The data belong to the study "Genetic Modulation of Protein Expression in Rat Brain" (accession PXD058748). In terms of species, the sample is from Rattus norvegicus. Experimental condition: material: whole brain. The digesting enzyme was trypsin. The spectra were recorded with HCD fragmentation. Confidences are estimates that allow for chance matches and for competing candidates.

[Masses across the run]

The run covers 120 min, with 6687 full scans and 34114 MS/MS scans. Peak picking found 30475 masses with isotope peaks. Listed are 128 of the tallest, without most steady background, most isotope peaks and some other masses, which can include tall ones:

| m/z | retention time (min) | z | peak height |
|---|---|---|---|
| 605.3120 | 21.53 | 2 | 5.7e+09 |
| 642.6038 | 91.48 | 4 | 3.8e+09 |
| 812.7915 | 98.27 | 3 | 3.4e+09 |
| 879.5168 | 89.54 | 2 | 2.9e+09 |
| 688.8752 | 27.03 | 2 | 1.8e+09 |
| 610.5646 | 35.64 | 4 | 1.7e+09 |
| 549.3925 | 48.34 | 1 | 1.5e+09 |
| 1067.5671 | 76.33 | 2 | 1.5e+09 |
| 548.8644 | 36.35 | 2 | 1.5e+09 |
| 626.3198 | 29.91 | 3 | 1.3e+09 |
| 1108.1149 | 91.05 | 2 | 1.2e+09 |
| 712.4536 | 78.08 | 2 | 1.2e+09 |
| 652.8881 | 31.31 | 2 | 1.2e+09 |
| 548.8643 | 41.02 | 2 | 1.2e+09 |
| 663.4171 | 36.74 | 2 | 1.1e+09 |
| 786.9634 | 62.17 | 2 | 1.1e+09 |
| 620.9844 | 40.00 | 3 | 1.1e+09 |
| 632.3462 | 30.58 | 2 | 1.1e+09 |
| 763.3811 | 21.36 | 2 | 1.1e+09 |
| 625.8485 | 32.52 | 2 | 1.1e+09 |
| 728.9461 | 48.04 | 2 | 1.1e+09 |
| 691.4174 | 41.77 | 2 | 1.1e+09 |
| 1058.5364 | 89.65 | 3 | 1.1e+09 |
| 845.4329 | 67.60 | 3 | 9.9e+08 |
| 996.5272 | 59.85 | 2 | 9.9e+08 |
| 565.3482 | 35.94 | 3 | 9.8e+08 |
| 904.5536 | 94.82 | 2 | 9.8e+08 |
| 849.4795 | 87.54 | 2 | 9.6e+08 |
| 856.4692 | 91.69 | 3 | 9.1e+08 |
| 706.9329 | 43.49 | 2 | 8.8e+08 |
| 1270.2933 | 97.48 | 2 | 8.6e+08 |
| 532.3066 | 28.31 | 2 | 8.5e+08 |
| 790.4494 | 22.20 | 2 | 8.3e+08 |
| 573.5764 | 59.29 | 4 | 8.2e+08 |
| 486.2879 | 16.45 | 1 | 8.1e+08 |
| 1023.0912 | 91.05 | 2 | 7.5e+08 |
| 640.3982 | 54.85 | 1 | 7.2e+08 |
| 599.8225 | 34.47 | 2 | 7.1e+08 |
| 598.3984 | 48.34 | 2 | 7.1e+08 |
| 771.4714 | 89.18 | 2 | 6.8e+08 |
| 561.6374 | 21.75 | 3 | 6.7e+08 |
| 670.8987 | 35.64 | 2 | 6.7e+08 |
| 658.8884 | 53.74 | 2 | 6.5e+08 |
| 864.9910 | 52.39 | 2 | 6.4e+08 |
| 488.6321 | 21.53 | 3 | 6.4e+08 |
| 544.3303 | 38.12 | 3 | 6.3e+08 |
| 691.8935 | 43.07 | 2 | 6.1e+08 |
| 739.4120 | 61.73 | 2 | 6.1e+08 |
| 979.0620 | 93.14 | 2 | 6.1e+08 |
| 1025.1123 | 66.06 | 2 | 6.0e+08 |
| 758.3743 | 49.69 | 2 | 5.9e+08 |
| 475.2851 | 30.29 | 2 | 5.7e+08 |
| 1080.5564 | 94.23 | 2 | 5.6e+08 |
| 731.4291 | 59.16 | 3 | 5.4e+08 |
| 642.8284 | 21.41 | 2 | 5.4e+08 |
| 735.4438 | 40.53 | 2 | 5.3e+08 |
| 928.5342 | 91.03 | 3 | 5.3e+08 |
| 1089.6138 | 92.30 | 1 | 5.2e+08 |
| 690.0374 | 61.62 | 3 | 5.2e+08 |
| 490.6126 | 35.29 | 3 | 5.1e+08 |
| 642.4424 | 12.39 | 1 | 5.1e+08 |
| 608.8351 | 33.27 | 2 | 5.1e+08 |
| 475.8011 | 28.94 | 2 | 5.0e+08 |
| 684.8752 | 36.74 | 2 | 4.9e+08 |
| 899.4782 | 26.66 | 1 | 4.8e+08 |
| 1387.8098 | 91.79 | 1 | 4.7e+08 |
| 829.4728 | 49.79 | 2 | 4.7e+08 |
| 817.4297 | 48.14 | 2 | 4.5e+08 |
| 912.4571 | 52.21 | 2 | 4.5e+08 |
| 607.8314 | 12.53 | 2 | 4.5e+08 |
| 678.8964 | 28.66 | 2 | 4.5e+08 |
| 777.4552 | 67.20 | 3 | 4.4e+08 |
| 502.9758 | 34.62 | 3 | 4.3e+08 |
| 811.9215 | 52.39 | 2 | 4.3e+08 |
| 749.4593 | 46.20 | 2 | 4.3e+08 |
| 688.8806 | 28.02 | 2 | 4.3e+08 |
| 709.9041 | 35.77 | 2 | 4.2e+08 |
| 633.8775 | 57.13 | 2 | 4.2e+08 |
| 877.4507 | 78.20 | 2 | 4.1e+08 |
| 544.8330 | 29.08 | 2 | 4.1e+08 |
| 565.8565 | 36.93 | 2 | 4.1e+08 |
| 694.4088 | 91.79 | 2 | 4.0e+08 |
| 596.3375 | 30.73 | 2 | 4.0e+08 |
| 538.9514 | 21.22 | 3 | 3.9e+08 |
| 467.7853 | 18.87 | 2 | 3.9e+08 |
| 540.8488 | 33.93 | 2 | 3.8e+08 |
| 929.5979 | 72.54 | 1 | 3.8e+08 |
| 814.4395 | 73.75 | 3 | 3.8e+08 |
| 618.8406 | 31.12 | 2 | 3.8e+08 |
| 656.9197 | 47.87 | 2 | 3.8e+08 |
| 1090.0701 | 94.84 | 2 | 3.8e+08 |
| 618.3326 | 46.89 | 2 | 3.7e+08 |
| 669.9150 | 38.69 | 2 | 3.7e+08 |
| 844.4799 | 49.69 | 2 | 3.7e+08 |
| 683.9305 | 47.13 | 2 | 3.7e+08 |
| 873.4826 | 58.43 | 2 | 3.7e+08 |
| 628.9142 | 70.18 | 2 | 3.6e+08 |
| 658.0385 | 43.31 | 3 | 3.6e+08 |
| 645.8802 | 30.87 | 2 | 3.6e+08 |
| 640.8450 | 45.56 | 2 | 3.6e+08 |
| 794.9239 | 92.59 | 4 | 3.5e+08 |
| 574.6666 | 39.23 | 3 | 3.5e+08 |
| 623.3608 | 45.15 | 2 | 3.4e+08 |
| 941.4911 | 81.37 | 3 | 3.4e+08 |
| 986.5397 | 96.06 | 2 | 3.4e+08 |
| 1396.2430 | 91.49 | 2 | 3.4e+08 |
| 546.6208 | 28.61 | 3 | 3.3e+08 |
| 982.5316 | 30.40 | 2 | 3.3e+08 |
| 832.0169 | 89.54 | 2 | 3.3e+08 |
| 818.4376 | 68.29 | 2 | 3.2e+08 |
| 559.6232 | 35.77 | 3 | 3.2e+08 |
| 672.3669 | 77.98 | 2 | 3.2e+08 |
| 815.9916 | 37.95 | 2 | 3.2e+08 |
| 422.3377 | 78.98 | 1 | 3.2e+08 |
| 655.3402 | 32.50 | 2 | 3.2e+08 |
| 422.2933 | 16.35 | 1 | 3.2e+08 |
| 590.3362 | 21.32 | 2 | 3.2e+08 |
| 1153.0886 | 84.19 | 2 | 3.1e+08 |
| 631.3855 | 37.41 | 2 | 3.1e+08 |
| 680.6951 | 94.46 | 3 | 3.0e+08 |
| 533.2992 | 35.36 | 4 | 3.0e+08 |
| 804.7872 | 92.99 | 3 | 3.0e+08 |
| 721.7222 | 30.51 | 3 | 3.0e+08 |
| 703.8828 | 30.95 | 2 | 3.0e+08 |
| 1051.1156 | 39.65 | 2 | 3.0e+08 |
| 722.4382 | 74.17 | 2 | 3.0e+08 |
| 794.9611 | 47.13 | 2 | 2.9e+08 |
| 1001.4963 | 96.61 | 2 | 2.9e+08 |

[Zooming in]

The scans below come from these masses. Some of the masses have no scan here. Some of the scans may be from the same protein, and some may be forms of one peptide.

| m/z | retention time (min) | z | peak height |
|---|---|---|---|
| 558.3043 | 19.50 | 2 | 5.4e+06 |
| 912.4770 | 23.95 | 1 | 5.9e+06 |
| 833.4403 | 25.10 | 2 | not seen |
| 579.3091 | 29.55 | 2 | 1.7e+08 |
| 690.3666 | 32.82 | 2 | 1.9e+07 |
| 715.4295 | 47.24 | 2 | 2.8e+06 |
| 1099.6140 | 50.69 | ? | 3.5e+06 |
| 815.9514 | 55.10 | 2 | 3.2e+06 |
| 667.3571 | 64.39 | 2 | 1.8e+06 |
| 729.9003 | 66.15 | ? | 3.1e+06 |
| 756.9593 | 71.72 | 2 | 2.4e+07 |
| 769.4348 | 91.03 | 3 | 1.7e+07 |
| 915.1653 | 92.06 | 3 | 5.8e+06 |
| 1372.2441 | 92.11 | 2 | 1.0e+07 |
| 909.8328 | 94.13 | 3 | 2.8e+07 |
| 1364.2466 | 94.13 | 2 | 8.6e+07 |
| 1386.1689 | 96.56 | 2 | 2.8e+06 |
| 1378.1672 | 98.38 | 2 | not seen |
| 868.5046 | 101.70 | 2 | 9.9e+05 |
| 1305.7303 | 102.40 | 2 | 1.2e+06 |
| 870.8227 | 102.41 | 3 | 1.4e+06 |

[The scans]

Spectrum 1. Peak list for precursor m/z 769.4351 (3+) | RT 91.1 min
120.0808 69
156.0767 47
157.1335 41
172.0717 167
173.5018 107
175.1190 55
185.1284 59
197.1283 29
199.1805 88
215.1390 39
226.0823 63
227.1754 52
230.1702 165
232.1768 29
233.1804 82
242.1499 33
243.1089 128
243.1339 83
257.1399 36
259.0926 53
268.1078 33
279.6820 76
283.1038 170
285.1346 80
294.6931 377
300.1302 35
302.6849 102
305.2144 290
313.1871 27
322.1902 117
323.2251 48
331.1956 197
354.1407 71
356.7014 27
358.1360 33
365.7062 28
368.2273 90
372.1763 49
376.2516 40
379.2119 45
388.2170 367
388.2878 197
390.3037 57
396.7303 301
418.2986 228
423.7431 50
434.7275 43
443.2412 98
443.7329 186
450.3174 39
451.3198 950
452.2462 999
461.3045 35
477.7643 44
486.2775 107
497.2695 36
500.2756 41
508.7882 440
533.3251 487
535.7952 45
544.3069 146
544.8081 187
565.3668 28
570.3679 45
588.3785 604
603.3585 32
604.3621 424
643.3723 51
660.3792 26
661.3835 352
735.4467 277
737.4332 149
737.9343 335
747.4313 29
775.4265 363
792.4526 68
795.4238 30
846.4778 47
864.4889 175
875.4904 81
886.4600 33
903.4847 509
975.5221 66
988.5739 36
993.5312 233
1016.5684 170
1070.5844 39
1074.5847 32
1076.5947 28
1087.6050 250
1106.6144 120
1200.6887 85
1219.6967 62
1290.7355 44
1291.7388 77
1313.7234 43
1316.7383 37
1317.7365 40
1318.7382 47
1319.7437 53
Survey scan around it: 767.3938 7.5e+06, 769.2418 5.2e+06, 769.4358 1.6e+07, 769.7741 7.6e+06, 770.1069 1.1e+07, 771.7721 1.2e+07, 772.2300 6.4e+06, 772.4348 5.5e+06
Fragment matches: 451.3198 y1 +K[TMTpro], 588.3785 y2 +H, 294.6931 y2++, 735.4467 y3 +F, 368.2273 y3++, 864.4889 y4 +E, 993.5312 y5 +E, 497.2695 y5++, 1106.6144 y6 +I, 1219.6967 y7 +L, 1290.7355 y8 +A, 418.2986 b1 +[TMTpro]-L, 533.3251 b2 +D, 604.3621 b3 +A, 661.3835 b4 +G, 775.4265 b5 +N, 903.4847 b6 +Q, 1016.5684 b7 +L, 1087.6050 b8 +A, 1200.6887 b9 +L, 570.3679 y2-H2O, 846.4778 y4-H2O, 423.7431 y4-H2O++, 975.5221 y5-H2O, 544.8081 y6-H2O++, 643.3723 b4-H2O, 886.4600 b6-NH3, 1070.5844 b8-NH3, 390.3037 a1, 747.4313 a5, 875.4904 a6, 988.5739 a7, 157.1335 internal-LA-CO, 172.0717 internal-GN, 185.1284 internal-LA, 199.1805 internal-LI-CO, 215.1390 internal-IE-CO, 227.1754 internal-LI, 242.1499 internal-QL, 243.1089 internal-NQ, 243.1339 internal-IE, 257.1399 internal-FH-CO, 259.0926 internal-EE, 285.1346 internal-FH, 300.1302 internal-GNQ, 313.1871 internal-QLA, 358.1360 internal-DAGN, 372.1763 internal-IEE, 120.0808 immonium F, 305.2144 cleaved tag
Call: [TMTpro]-LDAGNQLALIEEFHK[TMTpro] (almost certain, 99%)
Source protein: Stalled ribosome sensor GCN1 (Gcn1, F1LRI5)

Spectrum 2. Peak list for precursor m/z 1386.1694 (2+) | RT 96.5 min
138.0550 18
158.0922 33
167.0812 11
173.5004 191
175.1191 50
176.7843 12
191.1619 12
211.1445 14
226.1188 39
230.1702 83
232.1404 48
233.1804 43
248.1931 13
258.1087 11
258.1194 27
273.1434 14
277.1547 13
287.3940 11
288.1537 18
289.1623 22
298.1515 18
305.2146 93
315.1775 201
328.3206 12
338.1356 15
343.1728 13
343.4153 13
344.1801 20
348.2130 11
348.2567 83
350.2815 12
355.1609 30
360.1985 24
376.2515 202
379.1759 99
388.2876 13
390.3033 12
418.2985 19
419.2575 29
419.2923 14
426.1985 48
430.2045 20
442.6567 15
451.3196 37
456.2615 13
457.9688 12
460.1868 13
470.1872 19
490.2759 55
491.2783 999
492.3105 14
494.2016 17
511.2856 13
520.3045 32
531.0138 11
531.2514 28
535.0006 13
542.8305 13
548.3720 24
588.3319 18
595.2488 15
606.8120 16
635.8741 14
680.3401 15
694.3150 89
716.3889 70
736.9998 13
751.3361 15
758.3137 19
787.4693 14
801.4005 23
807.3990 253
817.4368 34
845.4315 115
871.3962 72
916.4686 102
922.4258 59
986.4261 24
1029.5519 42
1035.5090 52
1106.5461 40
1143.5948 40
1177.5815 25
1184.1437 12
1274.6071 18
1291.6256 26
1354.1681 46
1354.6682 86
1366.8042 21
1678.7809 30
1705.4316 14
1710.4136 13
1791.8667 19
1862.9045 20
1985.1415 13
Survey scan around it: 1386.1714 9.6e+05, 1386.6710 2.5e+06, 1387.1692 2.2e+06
Fragment matches: 175.1191 y1 +R, 232.1404 y2 +G, 379.1759 y3 +M[Oxidation], 494.2016 y4 +D, 595.2488 y5 +T, 758.3137 y6 +Y, 871.3962 y7 +I, 986.4261 y8 +D, 376.2515 b1 +[TMTpro]-A, 491.2783 b2 +D, 588.3319 b3 +P, 716.3889 b4 +Q, 845.4315 b5 +E, 916.4686 b6 +A, 1029.5519 b7 +I, 1143.5948 b8 +N, 158.0922 y1-NH3, 315.1775 y3-CH4SO, 430.2045 y4-CH4SO, 531.2514 y5-CH4SO, 694.3150 y6-CH4SO, 807.3990 y7-CH4SO, 922.4258 y8-CH4SO, 1035.5090 y9-CH4SO, 1106.5461 y10-CH4SO, 1177.5815 y11-CH4SO, 1291.6256 y12-CH4SO, 1678.7809 y15-CH4SO, 1791.8667 y16-CH4SO, 1862.9045 y17-CH4SO, 348.2567 a1, 817.4368 a5, 1354.1681 p-CH4SO++, 226.1188 internal-PQ, 258.1087 internal-QE, 277.1547 internal-IY, 355.1609 internal-PQE, 426.1985 internal-PQEA, 470.1872 internal-DPQE, 305.2146 cleaved tag, 1354.6682 p-CH4SO++ isotope
Call: [TMTpro]-ADPQEAINC[Carbamidomethyl]LNAAIDIYTDM[Oxidation]GR (almost certain, 99%)
Source protein: Beta-soluble NSF attachment protein (Napb, P85969)

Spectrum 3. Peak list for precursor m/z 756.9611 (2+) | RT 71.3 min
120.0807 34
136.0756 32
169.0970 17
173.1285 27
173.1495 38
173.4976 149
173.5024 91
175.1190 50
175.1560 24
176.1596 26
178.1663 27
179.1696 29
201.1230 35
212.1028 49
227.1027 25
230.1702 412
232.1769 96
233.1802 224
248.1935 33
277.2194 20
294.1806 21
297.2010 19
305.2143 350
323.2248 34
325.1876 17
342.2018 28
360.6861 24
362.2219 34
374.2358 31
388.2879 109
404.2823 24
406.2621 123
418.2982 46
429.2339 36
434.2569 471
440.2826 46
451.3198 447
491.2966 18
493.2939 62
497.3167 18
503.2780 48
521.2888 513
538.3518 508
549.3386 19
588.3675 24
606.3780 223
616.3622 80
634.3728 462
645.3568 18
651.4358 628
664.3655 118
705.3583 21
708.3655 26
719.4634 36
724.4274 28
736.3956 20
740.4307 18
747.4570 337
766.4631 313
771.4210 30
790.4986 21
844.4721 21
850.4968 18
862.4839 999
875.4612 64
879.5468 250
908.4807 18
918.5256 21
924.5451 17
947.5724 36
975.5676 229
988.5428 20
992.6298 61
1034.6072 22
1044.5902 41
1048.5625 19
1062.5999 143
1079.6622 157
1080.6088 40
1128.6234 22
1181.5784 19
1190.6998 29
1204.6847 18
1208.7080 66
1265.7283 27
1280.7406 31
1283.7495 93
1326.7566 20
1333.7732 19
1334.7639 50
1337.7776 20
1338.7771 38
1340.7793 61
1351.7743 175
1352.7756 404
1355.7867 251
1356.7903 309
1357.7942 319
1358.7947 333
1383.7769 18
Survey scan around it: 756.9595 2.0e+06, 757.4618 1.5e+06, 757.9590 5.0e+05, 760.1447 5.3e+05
Fragment matches: 451.3198 y1 +K[TMTpro], 538.3518 y2 +S, 651.4358 y3 +L, 766.4631 y4 +D, 879.5468 y5 +L, 992.6298 y6 +I, 1079.6622 y7 +S, 434.2569 b1 +[TMTpro]-E, 521.2888 b2 +S, 634.3728 b3 +I, 747.4570 b4 +L, 862.4839 b5 +D, 975.5676 b6 +L, 1062.5999 b7 +S, 503.2780 b2-H2O, 616.3622 b3-H2O, 844.4721 b5-H2O, 1044.5902 b7-H2O, 406.2621 a1, 493.2939 a2, 606.3780 a3, 719.4634 a4, 947.5724 a6, 1034.6072 a7, 173.1285 internal-SI-CO, 201.1230 internal-SI, 342.2018 internal-ILD, 429.2339 internal-SILD, 305.2143 cleaved tag
Call: [TMTpro]-ESILDLSK[TMTpro] (almost certain, 99%)
Source protein: U6 snRNA-associated Sm-like protein LSm7 (Lsm7, A0A8I5ZMR4)

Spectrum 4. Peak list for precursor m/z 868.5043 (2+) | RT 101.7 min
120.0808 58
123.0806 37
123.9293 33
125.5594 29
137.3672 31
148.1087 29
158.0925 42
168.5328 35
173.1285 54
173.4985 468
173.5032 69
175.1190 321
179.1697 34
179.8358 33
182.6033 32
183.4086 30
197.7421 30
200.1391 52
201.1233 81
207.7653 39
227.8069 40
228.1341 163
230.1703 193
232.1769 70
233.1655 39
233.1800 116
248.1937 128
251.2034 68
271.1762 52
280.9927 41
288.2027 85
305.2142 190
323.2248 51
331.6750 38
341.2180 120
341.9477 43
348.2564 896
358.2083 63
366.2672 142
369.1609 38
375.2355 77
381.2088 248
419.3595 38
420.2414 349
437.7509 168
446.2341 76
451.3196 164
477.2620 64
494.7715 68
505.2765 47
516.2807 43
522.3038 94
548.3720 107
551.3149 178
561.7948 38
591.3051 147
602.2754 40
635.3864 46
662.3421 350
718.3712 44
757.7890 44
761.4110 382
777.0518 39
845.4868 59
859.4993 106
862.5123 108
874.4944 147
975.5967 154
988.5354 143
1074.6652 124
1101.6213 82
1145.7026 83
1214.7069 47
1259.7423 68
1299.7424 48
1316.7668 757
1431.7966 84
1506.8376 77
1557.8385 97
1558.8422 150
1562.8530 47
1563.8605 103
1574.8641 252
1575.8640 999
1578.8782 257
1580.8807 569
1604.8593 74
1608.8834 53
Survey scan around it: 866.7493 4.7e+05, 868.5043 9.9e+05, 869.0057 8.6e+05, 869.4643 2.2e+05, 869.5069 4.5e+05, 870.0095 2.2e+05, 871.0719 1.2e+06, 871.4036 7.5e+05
Fragment matches: 175.1190 y1 +R, 288.2027 y2 +L, 375.2355 y3 +S, 522.3038 y4 +F, 635.3864 y5 +L, 862.5123 y7 +NL, 975.5967 y8 +L, 1074.6652 y9 +V, 1145.7026 y10 +A, 1259.7423 y11 +N, 1316.7668 y12 +G, 420.2414 b1 +[TMTpro]-D, 477.2620 b2 +G, 591.3051 b3 +N, 662.3421 b4 +A, 761.4110 b5 +V, 874.4944 b6 +L, 988.5354 b7 +N, 1101.6213 b8 +L, 1214.7069 b9 +L, 158.0925 y1-NH3, 271.1762 y2-NH3, 358.2083 y3-NH3, 505.2765 y4-NH3, 845.4868 y7-NH3, 1299.7424 y12-NH3, 859.4993 p-H2O++, 341.2180 internal-LNL, 120.0808 immonium F, 305.2142 cleaved tag
Call: [TMTpro]-DGNAVLNLLFSLR (almost certain, 99%)
Source protein: Tyrosine 3-monooxygenase (Th, P04177)

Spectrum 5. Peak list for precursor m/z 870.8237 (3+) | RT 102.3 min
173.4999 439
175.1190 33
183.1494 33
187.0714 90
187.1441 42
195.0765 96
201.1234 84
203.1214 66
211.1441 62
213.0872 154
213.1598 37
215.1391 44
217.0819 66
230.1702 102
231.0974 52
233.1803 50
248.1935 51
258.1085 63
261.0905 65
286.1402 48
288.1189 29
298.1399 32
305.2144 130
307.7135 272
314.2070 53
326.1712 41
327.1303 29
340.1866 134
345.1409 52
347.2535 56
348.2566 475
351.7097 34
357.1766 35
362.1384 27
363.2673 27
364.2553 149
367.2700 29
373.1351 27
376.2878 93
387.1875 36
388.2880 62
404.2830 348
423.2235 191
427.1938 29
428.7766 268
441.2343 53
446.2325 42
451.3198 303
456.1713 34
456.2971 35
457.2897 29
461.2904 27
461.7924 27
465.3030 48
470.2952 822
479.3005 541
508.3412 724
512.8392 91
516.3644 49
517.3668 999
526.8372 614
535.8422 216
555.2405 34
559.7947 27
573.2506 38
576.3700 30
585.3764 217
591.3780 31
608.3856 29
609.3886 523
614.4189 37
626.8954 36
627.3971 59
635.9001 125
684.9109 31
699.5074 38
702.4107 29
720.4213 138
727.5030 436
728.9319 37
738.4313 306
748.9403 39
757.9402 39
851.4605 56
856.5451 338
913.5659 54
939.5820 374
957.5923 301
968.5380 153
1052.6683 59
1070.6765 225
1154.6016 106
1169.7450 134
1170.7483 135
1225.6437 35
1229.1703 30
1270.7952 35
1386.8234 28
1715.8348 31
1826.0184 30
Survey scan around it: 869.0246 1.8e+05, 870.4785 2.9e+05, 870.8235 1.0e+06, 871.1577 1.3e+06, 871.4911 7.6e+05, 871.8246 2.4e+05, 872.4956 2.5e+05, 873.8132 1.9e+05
Fragment matches: 451.3198 y1 +K[TMTpro], 508.3412 y2 +G, 609.3886 y3 +T, 738.4313 y4 +E, 968.5380 y6 +VM, 1154.6016 y8 +GE, 1225.6437 y9 +A, 404.2830 b1 +[TMTpro]-V, 517.3668 b2 +L, 614.4189 b3 +P, 727.5030 b4 +L, 856.5451 b5 +E, 957.5923 b6 +T, 1070.6765 b7 +L, 1169.7450 b8 +V, 1270.7952 b9 +T, 591.3780 y3-H2O, 720.4213 y4-H2O, 851.4605 y5-H2O, 939.5820 b6-H2O, 1052.6683 b7-H2O, 376.2878 a1, 699.5074 a4, 183.1494 internal-LP-CO, 187.0714 internal-DA, 187.1441 internal-TL-CO, 201.1234 internal-VT, 211.1441 internal-LP, 213.0872 internal-ET-H2O, 213.1598 internal-LV, 215.1391 internal-TL, 217.0819 internal-TD, 231.0974 internal-ET, 258.1085 internal-AGE, 261.0905 internal-ME, 286.1402 internal-GEV, 288.1189 internal-TDA, 314.2070 internal-TLV, 340.1866 internal-PLE, 345.1409 internal-TDAG, 357.1766 internal-AGEV, 362.1384 internal-MET, 373.1351 internal-DAGE, 387.1875 internal-VTDA, 441.2343 internal-PLET, 305.2144 cleaved tag, 1170.7483 b8 isotope
Call: [TMTpro]-VLPLETLVTDAGEVMETGK[TMTpro] (almost certain, 99%)
Source protein: Stalled ribosome sensor GCN1 (Gcn1, F1LRI5)

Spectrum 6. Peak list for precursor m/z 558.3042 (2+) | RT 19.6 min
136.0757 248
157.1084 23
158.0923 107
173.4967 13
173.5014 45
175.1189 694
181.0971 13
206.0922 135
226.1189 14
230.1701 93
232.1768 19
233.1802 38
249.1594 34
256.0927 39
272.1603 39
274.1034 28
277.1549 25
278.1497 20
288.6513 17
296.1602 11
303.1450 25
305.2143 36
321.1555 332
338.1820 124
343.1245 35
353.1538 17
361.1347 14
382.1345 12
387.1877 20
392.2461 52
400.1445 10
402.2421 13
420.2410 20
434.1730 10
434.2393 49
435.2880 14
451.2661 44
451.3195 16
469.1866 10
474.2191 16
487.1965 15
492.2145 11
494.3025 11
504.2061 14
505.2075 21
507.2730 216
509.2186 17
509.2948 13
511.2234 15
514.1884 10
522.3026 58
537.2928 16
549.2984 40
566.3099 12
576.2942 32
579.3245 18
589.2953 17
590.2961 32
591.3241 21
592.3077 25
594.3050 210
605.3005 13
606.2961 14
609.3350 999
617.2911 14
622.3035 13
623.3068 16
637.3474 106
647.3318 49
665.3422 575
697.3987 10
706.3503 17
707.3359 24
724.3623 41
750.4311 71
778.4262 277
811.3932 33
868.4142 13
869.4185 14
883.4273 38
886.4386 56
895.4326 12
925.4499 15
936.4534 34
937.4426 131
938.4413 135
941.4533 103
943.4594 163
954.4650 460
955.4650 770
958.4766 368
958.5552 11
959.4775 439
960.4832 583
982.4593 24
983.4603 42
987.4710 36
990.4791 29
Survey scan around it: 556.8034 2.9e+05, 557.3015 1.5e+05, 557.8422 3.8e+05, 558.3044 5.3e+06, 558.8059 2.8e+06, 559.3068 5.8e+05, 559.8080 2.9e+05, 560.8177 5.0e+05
Fragment matches: 175.1189 y1 +R, 338.1820 y2 +Y, 451.2661 y3 +I, 522.3026 y4 +A, 609.3350 y5 +S, 724.3623 y6 +D, 392.2461 b1 +[TMTpro]-S, 507.2730 b2 +D, 594.3050 b3 +S, 665.3422 b4 +A, 778.4262 b5 +I, 157.1084 y1-H2O, 158.0923 y1-NH3, 321.1555 y2-NH3, 434.2393 y3-NH3, 591.3241 y5-H2O, 592.3077 y5-NH3, 706.3503 y6-H2O, 707.3359 y6-NH3, 576.2942 b3-H2O, 647.3318 b4-H2O, 566.3099 a3, 637.3474 a4, 750.4311 a5, 549.2984 p-H2O++, 249.1594 internal-IY-CO, 256.0927 internal-DSA-H2O, 272.1603 internal-SAI, 274.1034 internal-DSA, 277.1549 internal-IY, 387.1877 internal-DSAI, 136.0757 immonium Y, 305.2143 cleaved tag
Call: [TMTpro]-SDSAIYR (almost certain, 99%)
Source protein: Junctional adhesion molecule C (Jam3, Q68FQ2)

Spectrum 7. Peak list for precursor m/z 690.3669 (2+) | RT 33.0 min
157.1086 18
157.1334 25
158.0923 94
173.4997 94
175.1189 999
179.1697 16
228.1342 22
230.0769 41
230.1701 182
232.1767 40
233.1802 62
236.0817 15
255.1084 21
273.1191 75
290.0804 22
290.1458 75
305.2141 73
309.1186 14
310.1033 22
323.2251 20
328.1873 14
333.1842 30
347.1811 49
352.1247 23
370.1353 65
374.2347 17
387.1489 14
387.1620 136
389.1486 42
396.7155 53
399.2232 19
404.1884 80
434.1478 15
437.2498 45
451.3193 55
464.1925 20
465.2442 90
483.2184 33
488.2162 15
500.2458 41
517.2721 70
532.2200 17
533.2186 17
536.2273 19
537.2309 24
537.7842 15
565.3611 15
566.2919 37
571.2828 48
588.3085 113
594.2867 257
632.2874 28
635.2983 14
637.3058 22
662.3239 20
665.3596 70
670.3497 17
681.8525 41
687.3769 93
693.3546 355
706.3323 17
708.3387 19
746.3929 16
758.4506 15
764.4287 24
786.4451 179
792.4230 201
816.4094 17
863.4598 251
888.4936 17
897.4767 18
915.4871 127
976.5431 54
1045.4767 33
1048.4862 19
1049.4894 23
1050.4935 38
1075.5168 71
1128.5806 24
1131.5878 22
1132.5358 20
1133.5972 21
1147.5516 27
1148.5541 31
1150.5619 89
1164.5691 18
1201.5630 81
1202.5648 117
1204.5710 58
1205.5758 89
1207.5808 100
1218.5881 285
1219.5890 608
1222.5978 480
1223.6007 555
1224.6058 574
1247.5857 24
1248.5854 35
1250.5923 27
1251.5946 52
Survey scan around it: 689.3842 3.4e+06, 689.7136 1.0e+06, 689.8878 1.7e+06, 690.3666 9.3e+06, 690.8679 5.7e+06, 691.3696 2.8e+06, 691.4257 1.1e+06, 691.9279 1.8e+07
Fragment matches: 175.1189 y1 +R, 290.1458 y2 +D, 404.1884 y3 +N, 517.2721 y4 +L, 588.3085 y5 +A, 687.3769 y6 +V, 786.4451 y7 +V, 915.4871 y8 +E, 465.2442 b1 +[TMTpro]-C[Carbamidomethyl], 594.2867 b2 +E, 693.3546 b3 +V, 792.4230 b4 +V, 863.4598 b5 +A, 976.5431 b6 +L, 157.1086 y1-H2O, 158.0923 y1-NH3, 273.1191 y2-NH3, 387.1620 y3-NH3, 500.2458 y4-NH3, 571.2828 y5-NH3, 670.3497 y6-NH3, 897.4767 y8-H2O, 437.2498 a1, 566.2919 a2, 665.3596 a3, 764.4287 a4, 681.8525 p-NH3++, 228.1342 internal-LN, 230.0769 internal-ND, 328.1873 internal-EVV, 399.2232 internal-EVVA, 305.2141 cleaved tag
Call: [TMTpro]-C[Carbamidomethyl]EVVALNDR (almost certain, 99%)
Source protein: Junctional adhesion molecule C (Jam3, Q68FQ2)

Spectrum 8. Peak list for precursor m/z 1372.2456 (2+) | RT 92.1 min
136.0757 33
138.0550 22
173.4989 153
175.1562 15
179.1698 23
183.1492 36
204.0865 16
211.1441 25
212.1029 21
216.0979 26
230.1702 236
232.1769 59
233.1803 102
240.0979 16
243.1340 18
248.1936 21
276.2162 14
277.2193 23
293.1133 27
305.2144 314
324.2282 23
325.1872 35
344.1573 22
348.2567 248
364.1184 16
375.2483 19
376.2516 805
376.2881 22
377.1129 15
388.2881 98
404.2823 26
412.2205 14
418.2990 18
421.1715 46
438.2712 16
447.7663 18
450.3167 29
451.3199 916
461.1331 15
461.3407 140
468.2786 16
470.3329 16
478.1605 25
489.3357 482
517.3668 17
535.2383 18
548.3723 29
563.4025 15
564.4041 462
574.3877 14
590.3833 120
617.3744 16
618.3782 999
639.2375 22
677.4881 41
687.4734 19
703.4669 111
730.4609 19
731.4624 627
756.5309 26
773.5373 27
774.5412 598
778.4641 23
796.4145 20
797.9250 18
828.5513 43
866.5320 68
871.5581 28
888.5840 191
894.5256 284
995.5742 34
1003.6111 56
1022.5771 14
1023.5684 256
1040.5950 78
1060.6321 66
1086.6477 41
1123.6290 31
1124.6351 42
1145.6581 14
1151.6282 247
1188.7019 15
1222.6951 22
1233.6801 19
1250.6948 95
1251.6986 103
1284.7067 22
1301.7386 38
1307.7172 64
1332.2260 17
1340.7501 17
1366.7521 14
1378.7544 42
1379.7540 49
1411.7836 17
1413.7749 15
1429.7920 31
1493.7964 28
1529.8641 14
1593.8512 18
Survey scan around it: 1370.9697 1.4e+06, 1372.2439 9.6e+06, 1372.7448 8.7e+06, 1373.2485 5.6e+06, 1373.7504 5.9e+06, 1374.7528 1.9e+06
Fragment matches: 451.3199 y1 +K[TMTpro], 564.4041 y2 +L, 677.4881 y3 +L, 774.5412 y4 +P, 888.5840 y5 +N, 1003.6111 y6 +D, 1251.6986 y8 +TM[Oxidation], 1493.7964 y11 +GAN, 376.2516 b1 +[TMTpro]-A, 489.3357 b2 +I, 618.3782 b3 +E, 731.4624 b4 +I, 894.5256 b5 +Y, 1023.5684 b6 +E, 1151.6282 b7 +Q, 1250.6948 b8 +V, 1307.7172 b9 +G, 1378.7544 b10 +A, 1593.8512 b12 +NT, 756.5309 y4-H2O, 871.5581 y5-NH3, 1086.6477 y7-CH4SO, 1301.7386 y9-CH4SO, 1429.7920 y11-CH4SO, 1233.6801 b8-NH3, 348.2567 a1, 461.3407 a2, 590.3833 a3, 703.4669 a4, 866.5320 a5, 995.5742 a6, 1123.6290 a7, 1222.6951 a8, 183.1492 internal-PL-CO, 211.1441 internal-PL, 212.1029 internal-NP, 216.0979 internal-NT, 243.1340 internal-IE, 293.1133 internal-YE, 324.2282 internal-PLL, 325.1872 internal-NPL, 344.1573 internal-GANT, 364.1184 internal-TM[Oxidation]D, 377.1129 internal-M[Oxidation]DN, 421.1715 internal-YEQ, 438.2712 internal-NPLL, 478.1605 internal-NTM[Oxidation]D, 535.2383 internal-EIYE, 136.0757 immonium Y, 305.2144 cleaved tag, 1124.6351 a7 isotope, 1379.7540 b10 isotope
Call: [TMTpro]-AIEIYEQVGANTM[Oxidation]DNPLLK[TMTpro] (almost certain, 99%)
Source protein: Beta-soluble NSF attachment protein (Napb, P85969)

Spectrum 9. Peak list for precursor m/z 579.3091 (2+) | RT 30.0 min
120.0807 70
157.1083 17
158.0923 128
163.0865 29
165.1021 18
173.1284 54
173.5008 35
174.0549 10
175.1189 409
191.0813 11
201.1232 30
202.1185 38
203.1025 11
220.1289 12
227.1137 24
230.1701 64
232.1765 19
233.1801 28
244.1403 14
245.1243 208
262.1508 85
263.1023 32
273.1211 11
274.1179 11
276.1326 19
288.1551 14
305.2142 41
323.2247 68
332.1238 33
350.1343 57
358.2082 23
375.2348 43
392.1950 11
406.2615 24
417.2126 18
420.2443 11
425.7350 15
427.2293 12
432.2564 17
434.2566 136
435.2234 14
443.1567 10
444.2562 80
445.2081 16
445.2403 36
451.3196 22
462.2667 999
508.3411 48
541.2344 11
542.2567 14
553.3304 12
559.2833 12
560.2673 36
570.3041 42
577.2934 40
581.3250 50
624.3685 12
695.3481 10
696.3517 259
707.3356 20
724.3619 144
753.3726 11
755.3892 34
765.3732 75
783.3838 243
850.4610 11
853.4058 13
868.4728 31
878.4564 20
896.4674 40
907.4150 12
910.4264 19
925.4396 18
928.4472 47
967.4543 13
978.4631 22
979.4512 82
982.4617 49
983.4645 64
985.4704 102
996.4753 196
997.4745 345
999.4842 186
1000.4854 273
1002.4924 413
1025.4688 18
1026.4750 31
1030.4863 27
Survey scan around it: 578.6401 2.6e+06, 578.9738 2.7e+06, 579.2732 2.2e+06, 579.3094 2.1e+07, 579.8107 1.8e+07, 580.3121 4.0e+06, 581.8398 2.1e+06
Fragment matches: 175.1189 y1 +R, 262.1508 y2 +S, 375.2348 y3 +I, 462.2667 y4 +S, 577.2934 y5 +D, 724.3619 y6 +F, 434.2566 b1 +[TMTpro]-E, 581.3250 b2 +F, 696.3517 b3 +D, 783.3838 b4 +S, 896.4674 b5 +I, 157.1083 y1-H2O, 158.0923 y1-NH3, 244.1403 y2-H2O, 245.1243 y2-NH3, 358.2082 y3-NH3, 444.2562 y4-H2O, 445.2403 y4-NH3, 559.2833 y5-H2O, 560.2673 y5-NH3, 707.3356 y6-NH3, 765.3732 b4-H2O, 878.4564 b5-H2O, 406.2615 a1, 553.3304 a2, 755.3892 a4, 868.4728 a5, 570.3041 p-H2O++, 173.1284 internal-SI-CO, 201.1232 internal-SI, 263.1023 internal-FD, 288.1551 internal-SIS, 332.1238 internal-FDS-H2O, 350.1343 internal-FDS, 120.0807 immonium F, 305.2142 cleaved tag
Call: [TMTpro]-EFDSISR (almost certain, 99%)
Source protein: Beta-soluble NSF attachment protein (Napb, P85969)

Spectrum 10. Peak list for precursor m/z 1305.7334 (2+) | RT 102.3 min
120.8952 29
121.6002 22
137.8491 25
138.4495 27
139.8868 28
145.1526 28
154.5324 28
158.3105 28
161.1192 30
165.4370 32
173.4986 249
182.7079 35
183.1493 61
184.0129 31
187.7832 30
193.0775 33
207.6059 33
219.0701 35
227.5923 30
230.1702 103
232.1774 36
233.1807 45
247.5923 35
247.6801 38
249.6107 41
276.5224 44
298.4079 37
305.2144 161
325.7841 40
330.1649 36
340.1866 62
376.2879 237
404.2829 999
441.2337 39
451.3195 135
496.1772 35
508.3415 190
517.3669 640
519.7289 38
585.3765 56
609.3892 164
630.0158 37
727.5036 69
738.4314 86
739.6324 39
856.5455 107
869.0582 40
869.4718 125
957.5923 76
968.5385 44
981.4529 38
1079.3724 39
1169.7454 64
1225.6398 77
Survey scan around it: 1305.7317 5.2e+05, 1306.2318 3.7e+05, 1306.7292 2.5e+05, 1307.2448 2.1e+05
The same neutral mass as scan 5, at another charge and at about the same time. The peaks in common include that scan's b6, b8, y1, y2, y3, y4, y6 and y9.
Fragment matches: 451.3195 y1 +K[TMTpro], 508.3415 y2 +G, 609.3892 y3 +T, 738.4314 y4 +E, 869.4718 y5 +M, 968.5385 y6 +V, 1225.6398 y9 +AGE, 404.2829 b1 +[TMTpro]-V, 517.3669 b2 +L, 727.5036 b4 +PL, 856.5455 b5 +E, 957.5923 b6 +T, 1169.7454 b8 +LV, 376.2879 a1, 340.1866 internal-PLE, 441.2337 internal-PLET, 305.2144 cleaved tag
Call: [TMTpro]-VLPLETLVTDAGEVMETGK[TMTpro] (almost certain, 99%)
Source protein: Stalled ribosome sensor GCN1 (Gcn1, F1LRI5)

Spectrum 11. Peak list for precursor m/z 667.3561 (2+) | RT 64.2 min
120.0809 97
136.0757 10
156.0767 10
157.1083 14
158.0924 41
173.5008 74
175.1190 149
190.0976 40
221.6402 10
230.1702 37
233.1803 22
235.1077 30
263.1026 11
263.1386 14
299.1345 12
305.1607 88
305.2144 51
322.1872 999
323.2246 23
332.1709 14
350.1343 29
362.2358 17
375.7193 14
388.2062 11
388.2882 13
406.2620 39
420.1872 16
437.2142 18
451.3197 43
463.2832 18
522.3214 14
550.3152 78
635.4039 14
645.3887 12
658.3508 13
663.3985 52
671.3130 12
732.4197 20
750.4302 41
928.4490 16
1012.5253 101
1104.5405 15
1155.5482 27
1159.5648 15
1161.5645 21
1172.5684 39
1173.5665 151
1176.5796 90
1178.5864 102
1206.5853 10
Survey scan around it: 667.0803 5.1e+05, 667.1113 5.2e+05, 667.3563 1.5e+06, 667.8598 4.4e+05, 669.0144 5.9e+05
Fragment matches: 175.1190 y1 +R, 322.1872 y2 +F, 437.2142 y3 +D, 671.3130 y5 +SF, 928.4490 y8 +GSI, 406.2620 b1 +[TMTpro]-T, 463.2832 b2 +G, 550.3152 b3 +S, 663.3985 b4 +I, 750.4302 b5 +S, 1012.5253 b7 +FD, 157.1083 y1-H2O, 158.0924 y1-NH3, 305.1607 y2-NH3, 420.1872 y3-NH3, 645.3887 b4-H2O, 732.4197 b5-H2O, 522.3214 a3, 635.4039 a4, 658.3508 p-H2O++, 235.1077 internal-SF, 263.1026 internal-FD, 350.1343 internal-SFD, 120.0809 immonium F, 305.2144 cleaved tag
Call: [TMTpro]-TGSISFDFR (almost certain, 99%)
Source protein: Neurexin-1 (Nrxn1, Q63372)

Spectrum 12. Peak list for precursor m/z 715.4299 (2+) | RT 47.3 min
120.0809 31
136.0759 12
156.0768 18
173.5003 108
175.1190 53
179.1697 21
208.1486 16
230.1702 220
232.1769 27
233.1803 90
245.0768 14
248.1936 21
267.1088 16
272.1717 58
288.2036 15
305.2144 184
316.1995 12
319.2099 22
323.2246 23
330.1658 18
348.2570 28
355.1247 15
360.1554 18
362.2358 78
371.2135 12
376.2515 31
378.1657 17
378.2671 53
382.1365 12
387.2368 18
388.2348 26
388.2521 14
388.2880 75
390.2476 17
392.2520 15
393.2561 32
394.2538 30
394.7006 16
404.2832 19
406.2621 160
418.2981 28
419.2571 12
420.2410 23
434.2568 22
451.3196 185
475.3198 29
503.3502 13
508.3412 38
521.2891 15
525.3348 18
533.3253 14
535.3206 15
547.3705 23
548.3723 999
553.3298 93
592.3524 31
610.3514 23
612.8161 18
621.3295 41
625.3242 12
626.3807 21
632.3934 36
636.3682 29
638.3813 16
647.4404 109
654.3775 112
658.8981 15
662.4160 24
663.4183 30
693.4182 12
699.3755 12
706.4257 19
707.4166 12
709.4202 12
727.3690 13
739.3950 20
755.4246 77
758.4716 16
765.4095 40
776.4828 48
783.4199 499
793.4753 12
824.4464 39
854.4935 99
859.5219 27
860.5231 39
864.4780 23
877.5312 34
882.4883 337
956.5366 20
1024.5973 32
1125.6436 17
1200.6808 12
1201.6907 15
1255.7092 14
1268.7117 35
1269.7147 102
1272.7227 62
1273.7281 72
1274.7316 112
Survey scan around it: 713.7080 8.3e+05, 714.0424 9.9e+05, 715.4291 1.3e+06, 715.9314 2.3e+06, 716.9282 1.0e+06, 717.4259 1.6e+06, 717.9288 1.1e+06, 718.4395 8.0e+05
Fragment matches: 451.3196 y1 +K[TMTpro], 548.3723 y2 +P, 647.4404 y3 +V, 776.4828 y4 +E, 877.5312 y5 +T, 1024.5973 y6 +F, 406.2621 b1 +[TMTpro]-T, 553.3298 b2 +F, 654.3775 b3 +T, 783.4199 b4 +E, 882.4883 b5 +V, 758.4716 y4-H2O, 859.5219 y5-H2O, 535.3206 b2-H2O, 636.3682 b3-H2O, 765.4095 b4-H2O, 864.4780 b5-H2O, 378.2671 a1, 525.3348 a2, 626.3807 a3, 755.4246 a4, 854.4935 a5, 706.4257 p-H2O++, 330.1658 internal-TEV, 360.1554 internal-FTE-H2O, 378.1657 internal-FTE, 120.0809 immonium F, 305.2144 cleaved tag
Call: [TMTpro]-TFTEVPK[TMTpro] (more likely than not, 65%); or [TMTpro]-FTTEVPK[TMTpro] (less likely, 10%)

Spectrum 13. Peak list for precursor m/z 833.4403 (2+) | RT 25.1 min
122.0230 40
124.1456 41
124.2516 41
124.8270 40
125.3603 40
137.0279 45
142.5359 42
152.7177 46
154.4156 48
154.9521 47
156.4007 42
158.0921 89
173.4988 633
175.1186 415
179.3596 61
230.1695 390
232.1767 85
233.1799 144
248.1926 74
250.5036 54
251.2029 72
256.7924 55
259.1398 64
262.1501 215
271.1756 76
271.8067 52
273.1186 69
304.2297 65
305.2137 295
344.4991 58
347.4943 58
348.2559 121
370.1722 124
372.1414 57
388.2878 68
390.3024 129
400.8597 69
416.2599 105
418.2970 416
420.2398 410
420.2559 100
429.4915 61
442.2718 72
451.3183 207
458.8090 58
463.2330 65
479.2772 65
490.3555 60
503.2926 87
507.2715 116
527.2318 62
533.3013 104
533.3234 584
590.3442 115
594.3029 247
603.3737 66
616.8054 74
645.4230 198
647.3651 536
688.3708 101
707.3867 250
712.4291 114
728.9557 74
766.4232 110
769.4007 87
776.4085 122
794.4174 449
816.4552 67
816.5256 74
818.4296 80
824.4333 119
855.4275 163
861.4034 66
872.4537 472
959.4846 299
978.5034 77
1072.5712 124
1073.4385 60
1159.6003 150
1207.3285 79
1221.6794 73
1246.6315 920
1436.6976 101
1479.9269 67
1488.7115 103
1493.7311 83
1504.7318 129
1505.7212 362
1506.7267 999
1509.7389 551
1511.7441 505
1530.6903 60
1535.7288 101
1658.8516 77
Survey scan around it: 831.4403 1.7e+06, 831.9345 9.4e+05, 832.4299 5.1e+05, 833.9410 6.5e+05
Fragment matches: 175.1186 y1 +R, 416.2599 y3 +QL, 503.2926 y4 +S, 688.3708 y6 +GQ, 872.4537 y8 +PS, 959.4846 y9 +S, 1072.5712 y10 +L, 1159.6003 y11 +S, 1246.6315 y12 +S, 420.2398 b1 +[TMTpro]-D, 507.2715 b2 +S, 594.3029 b3 +S, 707.3867 b4 +L, 794.4174 b5 +S, 978.5034 b7 +PS, 158.0921 y1-NH3, 271.1756 y2-NH3, 855.4275 y8-NH3, 776.4085 b5-H2O, 479.2772 a2, 766.4232 a5, 824.4333 p-H2O++, 273.1186 internal-SGQ, 370.1722 internal-PSGQ, 305.2137 cleaved tag
Call: [TMTpro]-DSSLSPSGQSQLR (almost certain, 99%)
Source protein: Voltage-gated potassium channel subunit beta-1 (Kcnab1, A0A8I6AJY2)

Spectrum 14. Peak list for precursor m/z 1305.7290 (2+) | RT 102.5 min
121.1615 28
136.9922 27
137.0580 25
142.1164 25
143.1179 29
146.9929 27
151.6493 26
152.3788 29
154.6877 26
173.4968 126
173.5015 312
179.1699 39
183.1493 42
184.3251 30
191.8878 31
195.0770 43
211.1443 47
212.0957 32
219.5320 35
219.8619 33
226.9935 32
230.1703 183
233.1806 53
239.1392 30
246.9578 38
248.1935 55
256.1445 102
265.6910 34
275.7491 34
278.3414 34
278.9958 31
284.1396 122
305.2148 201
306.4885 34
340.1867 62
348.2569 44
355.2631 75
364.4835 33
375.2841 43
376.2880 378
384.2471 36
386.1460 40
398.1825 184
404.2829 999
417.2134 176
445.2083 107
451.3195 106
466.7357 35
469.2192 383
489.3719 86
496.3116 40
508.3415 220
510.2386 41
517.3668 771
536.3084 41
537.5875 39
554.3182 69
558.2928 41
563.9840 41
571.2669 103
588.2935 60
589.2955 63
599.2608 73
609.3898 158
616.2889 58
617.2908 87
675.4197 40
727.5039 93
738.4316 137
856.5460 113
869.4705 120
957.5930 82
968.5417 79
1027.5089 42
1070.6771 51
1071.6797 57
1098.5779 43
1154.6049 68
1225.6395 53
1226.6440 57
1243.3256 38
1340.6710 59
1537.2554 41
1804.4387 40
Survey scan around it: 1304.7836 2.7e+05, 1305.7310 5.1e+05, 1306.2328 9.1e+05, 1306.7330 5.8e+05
Same neutral mass as scan 5, at another charge and at about the same time. Recurring here: scan 5's b7, y1, y2, y3, y4, y6, y8 and y9.
Fragment matches: 451.3195 y1 +K[TMTpro], 508.3415 y2 +G, 609.3898 y3 +T, 738.4316 y4 +E, 869.4705 y5 +M, 968.5417 y6 +V, 1154.6049 y8 +GE, 1225.6395 y9 +A, 1340.6710 y10 +D, 404.2829 b1 +[TMTpro]-V, 517.3668 b2 +L, 727.5039 b4 +PL, 856.5460 b5 +E, 957.5930 b6 +T, 1070.6771 b7 +L, 376.2880 a1, 489.3719 a2, 183.1493 internal-LP-CO, 211.1443 internal-LP, 340.1867 internal-PLE, 554.3182 internal-PLETL, 305.2148 cleaved tag, 1071.6797 b7 isotope, 1226.6440 y9 isotope
Call: [TMTpro]-VLPLETLVTDAGEVMETGK[TMTpro] (almost certain, 99%)
Source protein: Stalled ribosome sensor GCN1 (Gcn1, F1LRI5)

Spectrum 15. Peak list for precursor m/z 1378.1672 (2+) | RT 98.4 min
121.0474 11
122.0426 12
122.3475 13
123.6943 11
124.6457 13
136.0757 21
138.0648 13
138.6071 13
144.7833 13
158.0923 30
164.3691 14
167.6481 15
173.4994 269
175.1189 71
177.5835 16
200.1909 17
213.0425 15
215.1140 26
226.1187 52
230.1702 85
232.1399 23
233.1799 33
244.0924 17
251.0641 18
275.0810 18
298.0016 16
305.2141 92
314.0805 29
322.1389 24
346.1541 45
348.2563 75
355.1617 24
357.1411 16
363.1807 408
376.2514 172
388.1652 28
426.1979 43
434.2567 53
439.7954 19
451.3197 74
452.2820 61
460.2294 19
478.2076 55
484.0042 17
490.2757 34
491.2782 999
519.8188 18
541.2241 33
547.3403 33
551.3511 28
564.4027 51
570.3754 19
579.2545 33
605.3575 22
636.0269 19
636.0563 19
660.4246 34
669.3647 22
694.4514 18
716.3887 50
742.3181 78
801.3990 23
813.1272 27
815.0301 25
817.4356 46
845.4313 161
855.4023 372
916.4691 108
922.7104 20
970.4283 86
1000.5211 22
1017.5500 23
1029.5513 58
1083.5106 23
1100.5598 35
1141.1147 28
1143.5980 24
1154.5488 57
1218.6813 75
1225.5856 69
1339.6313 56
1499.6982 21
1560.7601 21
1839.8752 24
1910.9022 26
Against scan 2, the neutral mass is about 16.00 Da lighter. Shared peaks include that scan's b2, b4, b5, b6, b7, b8, y1 and y2. Shifted by that mass: that scan's y3 to 363.1807, y4 to 478.2076, y5 to 579.2545, y6 to 742.3181, y7 to 855.4023.
Fragment matches: 175.1189 y1 +R, 232.1399 y2 +G, 363.1807 y3 +M, 478.2076 y4 +D, 579.2545 y5 +T, 742.3181 y6 +Y, 855.4023 y7 +I, 970.4283 y8 +D, 1083.5106 y9 +I, 1154.5488 y10 +A, 1225.5856 y11 +A, 1339.6313 y12 +N, 1839.8752 y16, 1910.9022 y17 +A, 376.2514 b1 +[TMTpro]-A, 491.2782 b2 +D, 716.3887 b4 +PQ, 845.4313 b5 +E, 916.4691 b6 +A, 1029.5513 b7 +I, 1143.5980 b8 +N, 158.0923 y1-NH3, 215.1140 y2-NH3, 346.1541 y3-NH3, 348.2563 a1, 817.4356 a5, 226.1187 internal-PQ, 275.0810 internal-NC[Carbamidomethyl], 355.1617 internal-PQE, 388.1652 internal-INC[Carbamidomethyl], 426.1979 internal-PQEA, 136.0757 immonium Y, 305.2141 cleaved tag
Call: [TMTpro]-ADPQEAINC[Carbamidomethyl]LNAAIDIYTDMGR (almost certain, 99%)
Source protein: Beta-soluble NSF attachment protein (Napb, P85969)

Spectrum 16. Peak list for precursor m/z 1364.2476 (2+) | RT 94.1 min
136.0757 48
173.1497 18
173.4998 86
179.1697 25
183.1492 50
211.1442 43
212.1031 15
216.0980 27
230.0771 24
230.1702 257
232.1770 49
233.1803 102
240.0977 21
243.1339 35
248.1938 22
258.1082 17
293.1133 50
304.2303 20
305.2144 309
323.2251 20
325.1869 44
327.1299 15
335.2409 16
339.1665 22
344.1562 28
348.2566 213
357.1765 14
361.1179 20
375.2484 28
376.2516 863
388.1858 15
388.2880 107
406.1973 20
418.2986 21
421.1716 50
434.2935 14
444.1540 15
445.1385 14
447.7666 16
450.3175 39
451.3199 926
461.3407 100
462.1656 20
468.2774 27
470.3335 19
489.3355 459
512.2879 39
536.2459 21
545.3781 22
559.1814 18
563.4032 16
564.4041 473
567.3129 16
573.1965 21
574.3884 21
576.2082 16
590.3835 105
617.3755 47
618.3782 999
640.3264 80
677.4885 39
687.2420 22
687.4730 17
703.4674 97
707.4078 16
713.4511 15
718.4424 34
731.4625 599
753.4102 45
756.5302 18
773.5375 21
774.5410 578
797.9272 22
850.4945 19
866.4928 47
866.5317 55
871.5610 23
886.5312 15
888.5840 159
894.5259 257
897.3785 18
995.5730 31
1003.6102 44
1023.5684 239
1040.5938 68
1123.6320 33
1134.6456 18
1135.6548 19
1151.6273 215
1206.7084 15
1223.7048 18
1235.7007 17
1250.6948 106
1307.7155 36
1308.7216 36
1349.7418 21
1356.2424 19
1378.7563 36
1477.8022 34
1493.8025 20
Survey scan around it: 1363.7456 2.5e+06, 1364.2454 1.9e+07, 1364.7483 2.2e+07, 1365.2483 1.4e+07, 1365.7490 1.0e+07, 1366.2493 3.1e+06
Compared with scan 8, the neutral mass is about 16.00 Da lighter. Shared peaks include that scan's b9, b10, y1, y2, y3, y4, y5 and y6. Moved by the same mass: that scan's y8 to 1235.7007, y11 to 1477.8022.
Fragment matches: 451.3199 y1 +K[TMTpro], 564.4041 y2 +L, 677.4885 y3 +L, 774.5410 y4 +P, 888.5840 y5 +N, 1003.6102 y6 +D, 1134.6456 y7 +M, 1235.7007 y8 +T, 1349.7418 y9 +N, 1477.8022 y11 +GA, 376.2516 b1 +[TMTpro]-A, 489.3355 b2 +I, 618.3782 b3 +E, 731.4625 b4 +I, 894.5259 b5 +Y, 1023.5684 b6 +E, 1151.6273 b7 +Q, 1250.6948 b8 +V, 1307.7155 b9 +G, 1378.7563 b10 +A, 434.2935 y1-NH3, 756.5302 y4-H2O, 871.5610 y5-NH3, 713.4511 b4-H2O, 348.2566 a1, 461.3407 a2, 590.3835 a3, 703.4674 a4, 866.5317 a5, 995.5730 a6, 1123.6320 a7, 183.1492 internal-PL-CO, 211.1442 internal-PL, 212.1031 internal-NP, 216.0980 internal-NT, 230.0771 internal-DN, 240.0977 internal-EQ-H2O, 243.1339 internal-IE, 258.1082 internal-EQ, 293.1133 internal-YE, 325.1869 internal-NPL, 327.1299 internal-DNP, 339.1665 internal-EQV-H2O, 344.1562 internal-GANT, 357.1765 internal-EQV, 361.1179 internal-MDN, 388.1858 internal-EIY-H2O, 406.1973 internal-EIY, 421.1716 internal-YEQ, 462.1656 internal-NTMD, 136.0757 immonium Y, 305.2144 cleaved tag, 1135.6548 y7 isotope, 1308.7216 b9 isotope
Call: [TMTpro]-AIEIYEQVGANTMDNPLLK[TMTpro] (almost certain, 99%)
Source protein: Beta-soluble NSF attachment protein (Napb, P85969)

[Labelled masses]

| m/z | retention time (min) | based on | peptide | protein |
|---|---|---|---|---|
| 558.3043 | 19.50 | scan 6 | [TMTpro]-SDSAIYR | Jam3 |
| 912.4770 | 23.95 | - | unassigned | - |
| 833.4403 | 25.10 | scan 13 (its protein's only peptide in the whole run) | [TMTpro]-DSSLSPSGQSQLR | Kcnab1 (rests on one peptide) |
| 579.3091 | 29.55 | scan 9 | [TMTpro]-EFDSISR | Napb |
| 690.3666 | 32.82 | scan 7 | [TMTpro]-C[Carbamidomethyl]EVVALNDR | Jam3 |
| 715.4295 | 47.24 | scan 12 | [TMTpro]-TFTEVPK[TMTpro] (uncertain) | - |
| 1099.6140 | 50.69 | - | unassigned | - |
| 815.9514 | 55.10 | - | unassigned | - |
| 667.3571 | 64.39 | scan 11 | [TMTpro]-TGSISFDFR | Nrxn1 |
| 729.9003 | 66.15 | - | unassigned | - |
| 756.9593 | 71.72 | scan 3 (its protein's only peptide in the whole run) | [TMTpro]-ESILDLSK[TMTpro] | Lsm7 (rests on one peptide) |
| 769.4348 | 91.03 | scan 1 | [TMTpro]-LDAGNQLALIEEFHK[TMTpro] | Gcn1 |
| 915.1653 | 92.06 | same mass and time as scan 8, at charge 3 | [TMTpro]-AIEIYEQVGANTM[Oxidation]DNPLLK[TMTpro] | Napb |
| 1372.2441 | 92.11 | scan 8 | [TMTpro]-AIEIYEQVGANTM[Oxidation]DNPLLK[TMTpro] | Napb |
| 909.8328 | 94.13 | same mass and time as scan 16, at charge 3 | [TMTpro]-AIEIYEQVGANTMDNPLLK[TMTpro] | Napb |
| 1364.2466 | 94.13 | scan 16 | [TMTpro]-AIEIYEQVGANTMDNPLLK[TMTpro] | Napb |
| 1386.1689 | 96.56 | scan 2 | [TMTpro]-ADPQEAINC[Carbamidomethyl]LNAAIDIYTDM[Oxidation]GR | Napb |
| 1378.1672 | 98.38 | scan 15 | [TMTpro]-ADPQEAINC[Carbamidomethyl]LNAAIDIYTDMGR | Napb |
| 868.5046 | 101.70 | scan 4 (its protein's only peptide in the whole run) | [TMTpro]-DGNAVLNLLFSLR | Th (rests on one peptide) |
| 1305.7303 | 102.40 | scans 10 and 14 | [TMTpro]-VLPLETLVTDAGEVMETGK[TMTpro] | Gcn1 |
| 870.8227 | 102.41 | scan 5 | [TMTpro]-VLPLETLVTDAGEVMETGK[TMTpro] | Gcn1 |

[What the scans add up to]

- Scans 1, 5, 10 and 14: 2 peptides of Stalled ribosome sensor GCN1 (Gcn1, F1LRI5). These scans cover residues 617-635 and 2223-2237 of its 2671 residues.
- Scans 2, 8, 9, 15 and 16: 3 peptides of Beta-soluble NSF attachment protein (Napb, P85969). These scans cover residues 95-116, 180-198 and 264-270 of its 297 residues.
- Scans 6 and 7: 2 peptides of Junctional adhesion molecule C (Jam3, Q68FQ2). These scans cover residues 108-123 of its 310 residues.